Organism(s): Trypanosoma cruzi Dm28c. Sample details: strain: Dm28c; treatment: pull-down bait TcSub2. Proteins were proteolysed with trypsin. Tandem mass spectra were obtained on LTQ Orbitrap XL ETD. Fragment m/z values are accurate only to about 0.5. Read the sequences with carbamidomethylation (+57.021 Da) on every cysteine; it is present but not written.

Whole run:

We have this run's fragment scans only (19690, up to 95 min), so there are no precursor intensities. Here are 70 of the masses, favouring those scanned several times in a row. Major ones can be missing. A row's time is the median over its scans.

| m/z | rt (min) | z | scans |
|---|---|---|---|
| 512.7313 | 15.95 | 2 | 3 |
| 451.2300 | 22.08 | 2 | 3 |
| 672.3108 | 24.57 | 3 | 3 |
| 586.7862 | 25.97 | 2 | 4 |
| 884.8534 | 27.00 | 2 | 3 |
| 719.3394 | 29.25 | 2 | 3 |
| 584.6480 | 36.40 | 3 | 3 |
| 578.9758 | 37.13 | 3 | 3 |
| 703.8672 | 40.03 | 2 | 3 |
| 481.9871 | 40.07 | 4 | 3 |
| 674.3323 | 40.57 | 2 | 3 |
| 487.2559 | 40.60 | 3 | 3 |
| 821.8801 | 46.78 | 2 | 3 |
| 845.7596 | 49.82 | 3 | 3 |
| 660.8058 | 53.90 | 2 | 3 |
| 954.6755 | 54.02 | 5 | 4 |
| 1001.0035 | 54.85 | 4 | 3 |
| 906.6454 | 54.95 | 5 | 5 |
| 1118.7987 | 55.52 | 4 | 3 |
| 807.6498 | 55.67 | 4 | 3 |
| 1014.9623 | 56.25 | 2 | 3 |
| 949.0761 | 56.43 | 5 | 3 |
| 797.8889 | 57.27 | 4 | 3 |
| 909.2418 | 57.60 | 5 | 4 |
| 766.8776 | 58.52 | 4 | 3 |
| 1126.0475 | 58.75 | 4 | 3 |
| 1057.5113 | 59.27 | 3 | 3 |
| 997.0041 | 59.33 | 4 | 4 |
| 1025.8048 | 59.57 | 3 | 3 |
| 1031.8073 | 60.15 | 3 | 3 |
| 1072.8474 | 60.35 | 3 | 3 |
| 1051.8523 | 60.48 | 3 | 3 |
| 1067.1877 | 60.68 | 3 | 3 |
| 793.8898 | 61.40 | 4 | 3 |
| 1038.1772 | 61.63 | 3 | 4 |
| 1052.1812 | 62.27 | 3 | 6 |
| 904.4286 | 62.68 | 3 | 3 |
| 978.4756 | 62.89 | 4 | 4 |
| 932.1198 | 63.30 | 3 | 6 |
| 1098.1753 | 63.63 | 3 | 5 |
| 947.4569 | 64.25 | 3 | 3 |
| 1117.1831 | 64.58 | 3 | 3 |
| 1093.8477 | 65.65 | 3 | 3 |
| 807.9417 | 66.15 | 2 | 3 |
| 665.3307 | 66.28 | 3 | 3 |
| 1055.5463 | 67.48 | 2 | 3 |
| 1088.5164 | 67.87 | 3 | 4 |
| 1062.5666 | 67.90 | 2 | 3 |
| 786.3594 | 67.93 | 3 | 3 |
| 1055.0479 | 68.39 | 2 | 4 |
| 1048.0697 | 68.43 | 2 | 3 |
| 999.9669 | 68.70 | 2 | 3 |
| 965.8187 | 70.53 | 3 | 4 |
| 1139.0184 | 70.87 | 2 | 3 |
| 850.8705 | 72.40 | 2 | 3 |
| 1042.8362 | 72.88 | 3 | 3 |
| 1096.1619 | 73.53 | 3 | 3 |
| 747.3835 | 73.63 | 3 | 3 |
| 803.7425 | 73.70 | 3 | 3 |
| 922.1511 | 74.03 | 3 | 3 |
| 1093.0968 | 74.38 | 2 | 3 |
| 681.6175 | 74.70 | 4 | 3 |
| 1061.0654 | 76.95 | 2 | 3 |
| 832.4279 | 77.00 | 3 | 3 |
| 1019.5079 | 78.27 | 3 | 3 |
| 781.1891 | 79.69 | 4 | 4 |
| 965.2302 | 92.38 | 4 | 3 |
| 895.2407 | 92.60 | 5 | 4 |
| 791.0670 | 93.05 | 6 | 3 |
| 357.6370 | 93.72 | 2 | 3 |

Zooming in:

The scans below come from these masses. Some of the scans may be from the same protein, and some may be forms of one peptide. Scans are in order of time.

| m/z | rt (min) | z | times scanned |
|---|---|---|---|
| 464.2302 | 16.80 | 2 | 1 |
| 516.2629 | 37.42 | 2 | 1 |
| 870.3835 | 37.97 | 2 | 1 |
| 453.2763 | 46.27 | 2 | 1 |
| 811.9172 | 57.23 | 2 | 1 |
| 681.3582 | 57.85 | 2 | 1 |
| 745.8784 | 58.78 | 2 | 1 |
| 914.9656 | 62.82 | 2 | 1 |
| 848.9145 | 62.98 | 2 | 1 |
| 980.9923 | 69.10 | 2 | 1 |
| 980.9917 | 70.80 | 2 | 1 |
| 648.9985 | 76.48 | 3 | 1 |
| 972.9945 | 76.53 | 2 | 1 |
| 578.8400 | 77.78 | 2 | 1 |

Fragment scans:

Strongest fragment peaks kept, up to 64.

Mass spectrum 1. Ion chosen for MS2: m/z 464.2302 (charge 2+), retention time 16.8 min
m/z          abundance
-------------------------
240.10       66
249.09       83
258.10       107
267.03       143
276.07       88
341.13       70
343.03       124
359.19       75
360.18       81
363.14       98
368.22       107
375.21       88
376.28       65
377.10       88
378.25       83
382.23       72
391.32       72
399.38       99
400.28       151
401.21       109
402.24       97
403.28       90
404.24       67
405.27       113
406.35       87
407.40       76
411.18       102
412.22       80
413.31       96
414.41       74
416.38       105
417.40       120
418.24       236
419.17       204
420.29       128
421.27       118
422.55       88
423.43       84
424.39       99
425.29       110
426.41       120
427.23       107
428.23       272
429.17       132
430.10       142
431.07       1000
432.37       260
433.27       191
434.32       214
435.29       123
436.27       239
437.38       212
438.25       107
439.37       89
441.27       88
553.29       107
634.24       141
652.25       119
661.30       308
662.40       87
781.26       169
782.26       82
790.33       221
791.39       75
Leading candidate: HENATVEK (prob. 70%) or none of these (prob. 30%)
Explained peaks:
| m/z | ion |
|---|---|
| 276.07 | y2 |
| 375.21 | y3 |
| 661.30 | y6 |
| 790.33 | y7 |
| 267.03 | b2 |
| 652.25 | b6 |
| 781.26 | b7 |
| 391.32 | b7 2+ |
| 258.10 | y2-H2O |
| 249.09 | b2-H2O |
| 363.14 | b3-H2O |
| 634.24 | b6-H2O |
| 662.40 | y6 iso1 |
| 782.26 | b7 iso1 |
| 791.39 | y7 iso1 |

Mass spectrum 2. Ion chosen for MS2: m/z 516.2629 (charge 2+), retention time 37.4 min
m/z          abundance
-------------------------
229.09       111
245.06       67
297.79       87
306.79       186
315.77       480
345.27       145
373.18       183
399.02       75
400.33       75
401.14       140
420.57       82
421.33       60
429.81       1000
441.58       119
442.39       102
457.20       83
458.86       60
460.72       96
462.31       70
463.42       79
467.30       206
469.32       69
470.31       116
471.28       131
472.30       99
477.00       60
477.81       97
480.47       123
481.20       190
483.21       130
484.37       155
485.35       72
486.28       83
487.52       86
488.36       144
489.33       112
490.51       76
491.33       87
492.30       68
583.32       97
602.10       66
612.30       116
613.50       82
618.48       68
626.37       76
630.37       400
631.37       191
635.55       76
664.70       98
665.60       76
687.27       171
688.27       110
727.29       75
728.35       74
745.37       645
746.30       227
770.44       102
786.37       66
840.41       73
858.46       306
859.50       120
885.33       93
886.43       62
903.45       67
Leading candidate: (ac)-MLDERPTK (prob. 85%) or none of these (prob. 15%)
Explained peaks:
| m/z | ion |
|---|---|
| 345.27 | y3 |
| 630.37 | y5 |
| 315.77 | y5 2+ |
| 745.37 | y6 |
| 373.18 | y6 2+ |
| 858.46 | y7 |
| 429.81 | y7 2+ |
| 687.27 | b5 |
| 885.33 | b7 |
| 612.30 | y5-H2O |
| 727.29 | y6-H2O |
| 840.41 | y7-H2O |
| 631.37 | y5 iso1 |
| 746.30 | y6 iso1 |
| 859.50 | y7 iso1 |
| 886.43 | b7 iso1 |

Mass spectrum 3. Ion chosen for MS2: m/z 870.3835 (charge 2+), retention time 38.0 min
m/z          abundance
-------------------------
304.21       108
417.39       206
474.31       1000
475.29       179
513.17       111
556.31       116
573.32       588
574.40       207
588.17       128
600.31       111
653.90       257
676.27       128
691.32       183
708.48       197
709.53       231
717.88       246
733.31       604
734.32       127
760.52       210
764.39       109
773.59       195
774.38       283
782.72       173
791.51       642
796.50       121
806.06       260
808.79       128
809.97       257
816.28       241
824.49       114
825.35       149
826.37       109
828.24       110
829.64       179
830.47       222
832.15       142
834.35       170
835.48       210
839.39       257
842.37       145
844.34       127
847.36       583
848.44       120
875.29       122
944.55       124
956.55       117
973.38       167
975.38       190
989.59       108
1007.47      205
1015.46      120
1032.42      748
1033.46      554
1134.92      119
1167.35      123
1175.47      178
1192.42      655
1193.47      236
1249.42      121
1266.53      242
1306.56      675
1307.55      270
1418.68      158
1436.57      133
Leading candidate: GTFQNCGQNCVGLER (prob. 99%)
Explained peaks:
| m/z | ion |
|---|---|
| 304.21 | y2 |
| 474.31 | y4 |
| 573.32 | y5 |
| 733.31 | y6 |
| 847.36 | y7 |
| 975.38 | y8 |
| 1032.42 | y9 |
| 1192.42 | y10 |
| 1306.56 | y11 |
| 653.90 | y11 2+ |
| 717.88 | y12 2+ |
| 791.51 | y13 2+ |
| 1007.47 | b9 |
| 1167.35 | b10 |
| 1266.53 | b11 |
| 1436.57 | b13 |
| 556.31 | y5-NH3 |
| 1015.46 | y9-NH3 |
| 1175.47 | y10-NH3 |
| 691.32 | b6-NH3 |
| 875.29 | b8-H2O |
| 1249.42 | b11-NH3 |
| 1418.68 | b13-H2O |
| 475.29 | y4 iso1 |
| 574.40 | y5 iso1 |
| 734.32 | y6 iso1 |
| 848.44 | y7 iso1 |
| 1033.46 | y9 iso1 |
| 1193.47 | y10 iso1 |
| 1307.55 | y11 iso1 |

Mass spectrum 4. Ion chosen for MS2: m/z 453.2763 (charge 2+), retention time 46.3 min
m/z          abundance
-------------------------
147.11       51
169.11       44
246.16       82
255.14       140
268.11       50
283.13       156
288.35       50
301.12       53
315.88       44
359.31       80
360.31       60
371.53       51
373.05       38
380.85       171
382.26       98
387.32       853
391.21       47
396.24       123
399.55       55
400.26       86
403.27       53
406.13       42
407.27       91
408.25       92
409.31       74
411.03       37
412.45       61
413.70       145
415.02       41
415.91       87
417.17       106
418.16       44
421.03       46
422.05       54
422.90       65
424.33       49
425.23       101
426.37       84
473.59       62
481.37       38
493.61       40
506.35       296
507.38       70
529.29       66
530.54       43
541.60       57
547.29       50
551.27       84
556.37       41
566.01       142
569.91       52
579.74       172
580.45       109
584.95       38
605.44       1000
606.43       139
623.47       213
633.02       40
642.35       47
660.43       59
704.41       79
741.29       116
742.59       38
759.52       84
Leading candidate: GGSVVFIVK (prob. 99%)
Explained peaks:
| m/z | ion |
|---|---|
| 147.11 | y1 |
| 246.16 | y2 |
| 359.31 | y3 |
| 506.35 | y4 |
| 605.44 | y5 |
| 704.41 | y6 |
| 396.24 | y7 2+ |
| 301.12 | b4 |
| 400.26 | b5 |
| 547.29 | b6 |
| 660.43 | b7 |
| 759.52 | b8 |
| 387.32 | y7-H2O 2+ |
| 283.13 | b4-H2O |
| 382.26 | b5-H2O |
| 529.29 | b6-H2O |
| 642.35 | b7-H2O |
| 507.38 | y4 iso1 |
| 606.43 | y5 iso1 |

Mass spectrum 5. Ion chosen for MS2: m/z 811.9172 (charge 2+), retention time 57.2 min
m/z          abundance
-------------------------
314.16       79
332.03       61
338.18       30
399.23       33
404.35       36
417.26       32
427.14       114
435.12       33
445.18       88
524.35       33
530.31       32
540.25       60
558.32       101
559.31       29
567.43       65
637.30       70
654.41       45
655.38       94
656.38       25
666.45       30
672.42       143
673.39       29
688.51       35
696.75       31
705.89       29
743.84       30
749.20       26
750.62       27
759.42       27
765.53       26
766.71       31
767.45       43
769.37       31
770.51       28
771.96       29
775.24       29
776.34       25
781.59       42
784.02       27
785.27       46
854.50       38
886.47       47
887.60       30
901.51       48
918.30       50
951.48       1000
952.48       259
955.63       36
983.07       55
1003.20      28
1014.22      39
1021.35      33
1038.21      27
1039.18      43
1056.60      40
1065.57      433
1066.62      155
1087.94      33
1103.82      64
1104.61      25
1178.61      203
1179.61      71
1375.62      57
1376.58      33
Leading candidate: DDTILNPSTVYGVTK (prob. 99%)
Explained peaks:
| m/z | ion |
|---|---|
| 404.35 | y4 |
| 567.43 | y5 |
| 666.45 | y6 |
| 767.45 | y7 |
| 854.50 | y8 |
| 951.48 | y9 |
| 1065.57 | y10 |
| 1178.61 | y11 |
| 332.03 | b3 |
| 445.18 | b4 |
| 558.32 | b5 |
| 672.42 | b6 |
| 769.37 | b7 |
| 1056.60 | b10 |
| 1375.62 | b13 |
| 314.16 | b3-H2O |
| 427.14 | b4-H2O |
| 540.25 | b5-H2O |
| 654.41 | b6-H2O |
| 655.38 | b6-NH3 |
| 417.26 | a4 |
| 530.31 | a5 |
| 559.31 | b5 iso1 |
| 656.38 | b6-NH3 iso1 |
| 673.39 | b6 iso1 |
| 952.48 | y9 iso1 |
| 1066.62 | y10 iso1 |
| 1179.61 | y11 iso1 |
| 1376.58 | b13 iso1 |

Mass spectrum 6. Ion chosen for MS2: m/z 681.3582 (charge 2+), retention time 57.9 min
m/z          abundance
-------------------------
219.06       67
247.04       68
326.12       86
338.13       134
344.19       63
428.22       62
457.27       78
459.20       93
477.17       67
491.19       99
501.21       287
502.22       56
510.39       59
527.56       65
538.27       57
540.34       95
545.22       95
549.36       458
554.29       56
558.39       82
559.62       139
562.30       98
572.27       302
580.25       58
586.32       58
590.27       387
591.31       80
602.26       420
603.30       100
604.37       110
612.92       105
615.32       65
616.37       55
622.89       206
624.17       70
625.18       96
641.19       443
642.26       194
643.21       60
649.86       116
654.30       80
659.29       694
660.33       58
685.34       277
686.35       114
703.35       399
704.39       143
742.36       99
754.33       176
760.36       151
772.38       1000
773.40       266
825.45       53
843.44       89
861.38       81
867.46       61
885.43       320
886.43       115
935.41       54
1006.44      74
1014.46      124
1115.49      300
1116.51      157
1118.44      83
Leading candidate: VFTELIGTYYR (prob. 99%)
Explained peaks:
| m/z | ion |
|---|---|
| 338.13 | y2 |
| 501.21 | y3 |
| 602.26 | y4 |
| 659.29 | y5 |
| 772.38 | y6 |
| 885.43 | y7 |
| 1014.46 | y8 |
| 1115.49 | y9 |
| 558.39 | y9 2+ |
| 247.04 | b2 |
| 477.17 | b4 |
| 590.27 | b5 |
| 703.35 | b6 |
| 760.36 | b7 |
| 861.38 | b8 |
| 754.33 | y6-H2O |
| 867.46 | y7-H2O |
| 549.36 | y9-H2O 2+ |
| 622.89 | y10-H2O 2+ |
| 459.20 | b4-H2O |
| 572.27 | b5-H2O |
| 685.34 | b6-H2O |
| 742.36 | b7-H2O |
| 843.44 | b8-H2O |
| 1006.44 | b9-H2O |
| 219.06 | a2 |
| 562.30 | a5 |
| 502.22 | y3 iso1 |
| 591.31 | b5 iso1 |
| 603.30 | y4 iso1 |
| 660.33 | y5 iso1 |
| 686.35 | b6-H2O iso1 |
| 704.39 | b6 iso1 |
| 773.40 | y6 iso1 |
| 886.43 | y7 iso1 |
| 1116.51 | y9 iso1 |

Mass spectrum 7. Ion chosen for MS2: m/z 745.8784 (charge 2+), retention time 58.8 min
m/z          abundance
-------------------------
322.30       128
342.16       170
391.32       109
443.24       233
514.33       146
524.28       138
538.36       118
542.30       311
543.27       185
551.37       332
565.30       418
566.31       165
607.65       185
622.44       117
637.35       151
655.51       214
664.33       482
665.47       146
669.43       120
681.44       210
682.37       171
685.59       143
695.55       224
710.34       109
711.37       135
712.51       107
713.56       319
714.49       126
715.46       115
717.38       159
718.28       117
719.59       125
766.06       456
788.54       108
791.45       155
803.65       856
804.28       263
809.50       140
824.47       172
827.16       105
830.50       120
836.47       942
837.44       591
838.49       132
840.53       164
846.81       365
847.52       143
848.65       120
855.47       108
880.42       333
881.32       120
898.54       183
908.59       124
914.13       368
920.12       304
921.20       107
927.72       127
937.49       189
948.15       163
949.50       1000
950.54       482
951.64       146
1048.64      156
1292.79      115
Leading candidate: TPEDVITAVNEFR (prob. 99%)
Explained peaks:
| m/z | ion |
|---|---|
| 322.30 | y2 |
| 565.30 | y4 |
| 664.33 | y5 |
| 836.47 | y7 |
| 949.50 | y8 |
| 1048.64 | y9 |
| 1292.79 | y11 |
| 695.55 | y12 2+ |
| 443.24 | b4 |
| 542.30 | b5 |
| 655.51 | b6 |
| 717.38 | y6-H2O |
| 524.28 | b5-H2O |
| 637.35 | b6-H2O |
| 809.50 | b8-H2O |
| 908.59 | b9-H2O |
| 514.33 | a5 |
| 898.54 | a9 |
| 566.31 | y4 iso1 |
| 665.47 | y5 iso1 |
| 837.44 | y7 iso1 |
| 950.54 | y8 iso1 |

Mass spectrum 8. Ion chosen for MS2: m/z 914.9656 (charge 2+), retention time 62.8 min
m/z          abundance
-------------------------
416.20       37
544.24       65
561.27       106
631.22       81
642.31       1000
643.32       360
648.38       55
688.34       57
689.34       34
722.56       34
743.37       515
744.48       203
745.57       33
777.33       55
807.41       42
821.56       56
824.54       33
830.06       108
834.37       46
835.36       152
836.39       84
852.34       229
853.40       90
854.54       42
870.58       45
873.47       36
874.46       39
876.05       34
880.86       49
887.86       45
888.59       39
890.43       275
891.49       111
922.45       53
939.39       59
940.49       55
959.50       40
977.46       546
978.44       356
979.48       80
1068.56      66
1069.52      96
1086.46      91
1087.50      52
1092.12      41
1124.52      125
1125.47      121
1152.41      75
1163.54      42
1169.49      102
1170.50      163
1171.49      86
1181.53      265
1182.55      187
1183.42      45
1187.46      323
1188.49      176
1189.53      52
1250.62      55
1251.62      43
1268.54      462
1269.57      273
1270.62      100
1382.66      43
Leading candidate: AVYNISGFSFTPEQLR (prob. 99%)
Explained peaks:
| m/z | ion |
|---|---|
| 416.20 | y3 |
| 642.31 | y5 |
| 743.37 | y6 |
| 890.43 | y7 |
| 977.46 | y8 |
| 1124.52 | y9 |
| 1181.53 | y10 |
| 1268.54 | y11 |
| 830.06 | y14 2+ |
| 561.27 | b5 |
| 648.38 | b6 |
| 852.34 | b8 |
| 939.39 | b9 |
| 1086.46 | b10 |
| 1187.46 | b11 |
| 873.47 | y7-NH3 |
| 959.50 | y8-H2O |
| 1163.54 | y10-H2O |
| 1250.62 | y11-H2O |
| 544.24 | b5-NH3 |
| 631.22 | b6-NH3 |
| 688.34 | b7-NH3 |
| 834.37 | b8-H2O |
| 835.36 | b8-NH3 |
| 922.45 | b9-NH3 |
| 1068.56 | b10-H2O |
| 1069.52 | b10-NH3 |
| 1169.49 | b11-H2O |
| 1170.50 | b11-NH3 |
| 643.32 | y5 iso1 |
| 744.48 | y6 iso1 |
| 836.39 | b8-NH3 iso1 |
| 853.40 | b8 iso1 |
| 891.49 | y7 iso1 |
| 978.44 | y8 iso1 |
| 1087.50 | b10 iso1 |
| 1171.49 | b11-NH3 iso1 |
| 1182.55 | y10 iso1 |
| 1188.49 | b11 iso1 |
| 1269.57 | y11 iso1 |

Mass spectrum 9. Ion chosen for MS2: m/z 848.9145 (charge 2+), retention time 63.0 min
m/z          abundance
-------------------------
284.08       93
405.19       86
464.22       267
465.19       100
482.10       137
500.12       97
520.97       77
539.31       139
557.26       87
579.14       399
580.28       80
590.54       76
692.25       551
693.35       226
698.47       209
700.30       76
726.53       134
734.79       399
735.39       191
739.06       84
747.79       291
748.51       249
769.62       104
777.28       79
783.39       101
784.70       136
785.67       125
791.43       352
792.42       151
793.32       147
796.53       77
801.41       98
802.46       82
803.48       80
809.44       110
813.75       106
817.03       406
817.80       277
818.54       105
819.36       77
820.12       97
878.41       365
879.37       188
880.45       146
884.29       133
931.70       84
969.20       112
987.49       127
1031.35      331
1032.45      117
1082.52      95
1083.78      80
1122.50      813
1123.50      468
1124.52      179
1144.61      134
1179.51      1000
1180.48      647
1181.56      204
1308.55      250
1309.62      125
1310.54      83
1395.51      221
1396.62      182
Leading candidate: TTVSEGPFSVLDSAMR (prob. 99%)
Explained peaks:
| m/z | ion |
|---|---|
| 464.22 | y4 |
| 579.14 | y5 |
| 692.25 | y6 |
| 791.43 | y7 |
| 878.41 | y8 |
| 1122.50 | y10 |
| 1179.51 | y11 |
| 590.54 | y11 2+ |
| 1308.55 | y12 |
| 1395.51 | y13 |
| 698.47 | y13 2+ |
| 747.79 | y14 2+ |
| 819.36 | b8 |
| 284.08 | b3-H2O |
| 500.12 | b5-H2O |
| 557.26 | b6-H2O |
| 801.41 | b8-H2O |
| 987.49 | b10-H2O |
| 465.19 | y4 iso1 |
| 580.28 | y5 iso1 |
| 693.35 | y6 iso1 |
| 792.42 | y7 iso1 |
| 879.37 | y8 iso1 |
| 1123.50 | y10 iso1 |
| 1180.48 | y11 iso1 |
| 1309.62 | y12 iso1 |
| 1396.62 | y13 iso1 |

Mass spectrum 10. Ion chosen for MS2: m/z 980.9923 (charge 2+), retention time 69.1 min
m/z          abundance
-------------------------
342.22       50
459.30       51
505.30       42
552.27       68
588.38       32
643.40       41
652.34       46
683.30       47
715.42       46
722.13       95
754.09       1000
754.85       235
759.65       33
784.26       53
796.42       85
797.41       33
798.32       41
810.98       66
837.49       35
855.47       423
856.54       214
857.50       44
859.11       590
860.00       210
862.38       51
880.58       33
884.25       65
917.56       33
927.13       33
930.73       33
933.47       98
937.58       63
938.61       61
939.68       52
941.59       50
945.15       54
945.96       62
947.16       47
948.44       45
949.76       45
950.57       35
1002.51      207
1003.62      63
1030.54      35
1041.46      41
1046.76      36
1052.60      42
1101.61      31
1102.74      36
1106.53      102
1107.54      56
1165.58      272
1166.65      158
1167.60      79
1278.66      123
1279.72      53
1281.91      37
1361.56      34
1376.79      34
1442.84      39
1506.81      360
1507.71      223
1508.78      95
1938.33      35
Leading candidate: DEPLPMLYM(ox)PDALGGVVK (prob. 99%)
Explained peaks:
| m/z | ion |
|---|---|
| 459.30 | y5 |
| 643.40 | y7 |
| 855.47 | y9 |
| 1002.51 | y10 |
| 1165.58 | y11 |
| 1278.66 | y12 |
| 1506.81 | y14 |
| 754.09 | y14 2+ |
| 859.11 | y16 2+ |
| 342.22 | b3 |
| 552.27 | b5 |
| 683.30 | b6 |
| 796.42 | b7 |
| 1106.53 | b9 |
| 837.49 | y9-H2O |
| 941.59 | b8-H2O |
| 1361.56 | a12 |
| 797.41 | b7 iso1 |
| 856.54 | y9 iso1 |
| 1003.62 | y10 iso1 |
| 1107.54 | b9 iso1 |
| 1166.65 | y11 iso1 |
| 1279.72 | y12 iso1 |
| 1507.71 | y14 iso1 |

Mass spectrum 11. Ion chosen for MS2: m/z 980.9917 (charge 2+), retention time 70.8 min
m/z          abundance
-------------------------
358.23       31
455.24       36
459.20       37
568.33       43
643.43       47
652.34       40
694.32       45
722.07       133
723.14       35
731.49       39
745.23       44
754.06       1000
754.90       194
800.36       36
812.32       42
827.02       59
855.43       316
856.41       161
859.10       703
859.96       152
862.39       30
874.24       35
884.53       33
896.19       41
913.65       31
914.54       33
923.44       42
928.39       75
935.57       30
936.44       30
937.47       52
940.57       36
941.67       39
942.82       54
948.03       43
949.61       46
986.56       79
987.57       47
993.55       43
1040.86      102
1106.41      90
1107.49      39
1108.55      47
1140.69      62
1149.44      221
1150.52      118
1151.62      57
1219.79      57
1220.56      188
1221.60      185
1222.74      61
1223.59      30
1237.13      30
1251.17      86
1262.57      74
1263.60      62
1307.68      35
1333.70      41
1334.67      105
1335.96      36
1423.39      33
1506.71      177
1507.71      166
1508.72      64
Same precursor as scan 10, but 2 min later. A modification may sit on another residue here, which would move the fragments between the two sites. Shared peaks include scan 10's b9, y5, y7, y9, y14, y14 2+ and y16 2+.
Leading candidate: DEPLPM(ox)LYMPDALGGVVK (prob. 98%)
Explained peaks:
| m/z | ion |
|---|---|
| 459.20 | y5 |
| 643.43 | y7 |
| 855.43 | y9 |
| 986.56 | y10 |
| 1149.44 | y11 |
| 1262.57 | y12 |
| 1506.71 | y14 |
| 754.06 | y14 2+ |
| 859.10 | y16 2+ |
| 923.44 | y17 2+ |
| 455.24 | b4 |
| 812.32 | b7 |
| 1106.41 | b9 |
| 856.41 | y9 iso1 |
| 987.57 | y10 iso1 |
| 1107.49 | b9 iso1 |
| 1150.52 | y11 iso1 |
| 1263.60 | y12 iso1 |
| 1507.71 | y14 iso1 |

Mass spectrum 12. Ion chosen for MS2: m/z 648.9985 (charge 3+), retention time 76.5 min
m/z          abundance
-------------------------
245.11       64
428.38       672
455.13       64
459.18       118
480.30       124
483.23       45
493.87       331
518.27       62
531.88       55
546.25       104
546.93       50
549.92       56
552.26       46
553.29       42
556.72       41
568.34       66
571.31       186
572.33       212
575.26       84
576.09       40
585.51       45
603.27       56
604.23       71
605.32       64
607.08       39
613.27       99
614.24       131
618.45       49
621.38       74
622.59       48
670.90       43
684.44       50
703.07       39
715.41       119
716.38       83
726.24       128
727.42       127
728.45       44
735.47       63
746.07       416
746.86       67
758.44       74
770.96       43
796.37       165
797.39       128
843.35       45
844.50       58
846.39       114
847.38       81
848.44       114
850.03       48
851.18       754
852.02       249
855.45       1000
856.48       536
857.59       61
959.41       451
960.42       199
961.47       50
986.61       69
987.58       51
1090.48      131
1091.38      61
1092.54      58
Compared with scan 11, this peptide measures about 16.00 Da lighter. The peaks in common include scan 11's b4, y5, y9 and y10. Shifted by that mass, divided by the ion's charge: that scan's b7 to 796.37, b9 to 1090.48, y14 2+ to 746.07, y16 2+ to 851.18.
Leading candidate: DEPLPMLYMPDALGGVVK (prob. 99%)
Explained peaks:
| m/z | ion |
|---|---|
| 459.18 | y5 |
| 572.33 | y6 |
| 758.44 | y8 |
| 855.45 | y9 |
| 428.38 | y9 2+ |
| 986.61 | y10 |
| 493.87 | y10 2+ |
| 575.26 | y11 2+ |
| 746.07 | y14 2+ |
| 851.18 | y16 2+ |
| 245.11 | b2 |
| 455.13 | b4 |
| 552.26 | b5 |
| 796.37 | b7 |
| 959.41 | b8 |
| 480.30 | b8 2+ |
| 1090.48 | b9 |
| 546.25 | b9 2+ |
| 856.48 | y9 iso1 |
| 960.42 | b8 iso1 |
| 987.58 | y10 iso1 |
| 1091.38 | b9 iso1 |

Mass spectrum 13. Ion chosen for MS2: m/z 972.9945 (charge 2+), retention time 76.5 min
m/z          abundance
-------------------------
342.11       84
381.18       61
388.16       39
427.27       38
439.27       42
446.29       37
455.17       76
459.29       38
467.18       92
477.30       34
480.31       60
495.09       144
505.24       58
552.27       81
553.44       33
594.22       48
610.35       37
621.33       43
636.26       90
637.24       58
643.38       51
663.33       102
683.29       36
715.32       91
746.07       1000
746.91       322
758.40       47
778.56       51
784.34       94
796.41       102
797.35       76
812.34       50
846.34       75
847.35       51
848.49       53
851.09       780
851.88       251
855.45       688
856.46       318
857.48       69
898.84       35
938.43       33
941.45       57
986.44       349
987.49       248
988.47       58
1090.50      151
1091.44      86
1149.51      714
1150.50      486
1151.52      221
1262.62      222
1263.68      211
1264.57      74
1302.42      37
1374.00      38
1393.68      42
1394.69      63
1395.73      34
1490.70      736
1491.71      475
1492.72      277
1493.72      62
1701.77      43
The same neutral mass as scan 12, in a different charge state and at about the same time. Shared peaks include that scan's b7, b9, y5, y8, y9, y10, y14 2+ and y16 2+.
Leading candidate: DEPLPMLYMPDALGGVVK (prob. 99%)
Explained peaks:
| m/z | ion |
|---|---|
| 459.29 | y5 |
| 643.38 | y7 |
| 758.40 | y8 |
| 855.45 | y9 |
| 986.44 | y10 |
| 1149.51 | y11 |
| 1262.62 | y12 |
| 1393.68 | y13 |
| 1490.70 | y14 |
| 746.07 | y14 2+ |
| 851.09 | y16 2+ |
| 342.11 | b3 |
| 455.17 | b4 |
| 552.27 | b5 |
| 683.29 | b6 |
| 796.41 | b7 |
| 1090.50 | b9 |
| 1302.42 | b11 |
| 941.45 | b8-H2O |
| 427.27 | a4 |
| 553.44 | b5 iso1 |
| 856.46 | y9 iso1 |
| 987.49 | y10 iso1 |
| 1091.44 | b9 iso1 |
| 1150.50 | y11 iso1 |
| 1263.68 | y12 iso1 |
| 1491.71 | y14 iso1 |

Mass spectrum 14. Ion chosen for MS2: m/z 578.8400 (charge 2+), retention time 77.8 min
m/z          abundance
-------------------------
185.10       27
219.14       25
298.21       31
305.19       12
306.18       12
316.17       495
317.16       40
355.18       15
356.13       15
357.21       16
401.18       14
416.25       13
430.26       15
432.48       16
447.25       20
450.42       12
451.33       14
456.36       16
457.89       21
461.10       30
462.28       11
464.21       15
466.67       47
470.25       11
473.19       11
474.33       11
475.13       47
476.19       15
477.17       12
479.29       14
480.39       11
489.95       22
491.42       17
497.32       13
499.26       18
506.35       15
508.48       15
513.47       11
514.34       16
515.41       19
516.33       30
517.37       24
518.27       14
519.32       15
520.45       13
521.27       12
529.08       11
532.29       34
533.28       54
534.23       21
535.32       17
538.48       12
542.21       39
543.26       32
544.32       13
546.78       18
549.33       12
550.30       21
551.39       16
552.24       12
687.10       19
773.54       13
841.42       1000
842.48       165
Leading candidate: not identified

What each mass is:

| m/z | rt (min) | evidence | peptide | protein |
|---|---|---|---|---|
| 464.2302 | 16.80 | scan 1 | HENATVEK (uncertain) | C3H1-type domain-containing protein (V5AVN6), if the peptide is right |
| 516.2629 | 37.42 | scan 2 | (ac)-MLDERPTK | Small nuclear ribonucleoprotein Sm D2 (V5B7X1) |
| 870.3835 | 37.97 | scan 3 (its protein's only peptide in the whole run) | GTFQNCGQNCVGLER | Aldehyde dehydrogenase (V5BX52) (rests on one peptide) |
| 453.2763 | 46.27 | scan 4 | GGSVVFIVK | Small nuclear ribonucleoprotein Sm D2 (V5B7X1) |
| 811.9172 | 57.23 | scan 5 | DDTILNPSTVYGVTK | dTDP-glucose 4,6-dehydratase (V5BU59) |
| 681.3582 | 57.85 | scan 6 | VFTELIGTYYR | dTDP-glucose 4,6-dehydratase (V5BU59) |
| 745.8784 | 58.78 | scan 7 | TPEDVITAVNEFR | C3H1-type domain-containing protein (V5AVN6) |
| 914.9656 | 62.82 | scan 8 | AVYNISGFSFTPEQLR | dTDP-glucose 4,6-dehydratase (V5BU59) |
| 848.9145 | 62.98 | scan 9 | TTVSEGPFSVLDSAMR | Small nuclear ribonucleoprotein Sm D2 (V5B7X1) |
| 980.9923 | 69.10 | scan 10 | DEPLPMLYM(ox)PDALGGVVK | dTDP-glucose 4,6-dehydratase (V5BU59) |
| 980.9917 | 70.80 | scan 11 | DEPLPM(ox)LYMPDALGGVVK | dTDP-glucose 4,6-dehydratase (V5BU59) |
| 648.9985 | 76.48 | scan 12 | DEPLPMLYMPDALGGVVK | dTDP-glucose 4,6-dehydratase (V5BU59) |
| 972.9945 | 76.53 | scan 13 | DEPLPMLYMPDALGGVVK | dTDP-glucose 4,6-dehydratase (V5BU59) |
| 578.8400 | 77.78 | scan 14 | unknown | - |

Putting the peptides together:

- Scans 2, 4 and 9: 3 peptides of Small nuclear ribonucleoprotein Sm D2 (TCDM_14226, V5B7X1). These scans cover residues 1-8, 27-42 and 97-105 of its 111 residues.
- Scans 5, 6, 8, 10, 11, 12 and 13: 4 peptides of dTDP-glucose 4,6-dehydratase (TCDM_01461, V5BU59). These scans cover residues 145-170, 220-237 and 249-264 of its 332 residues.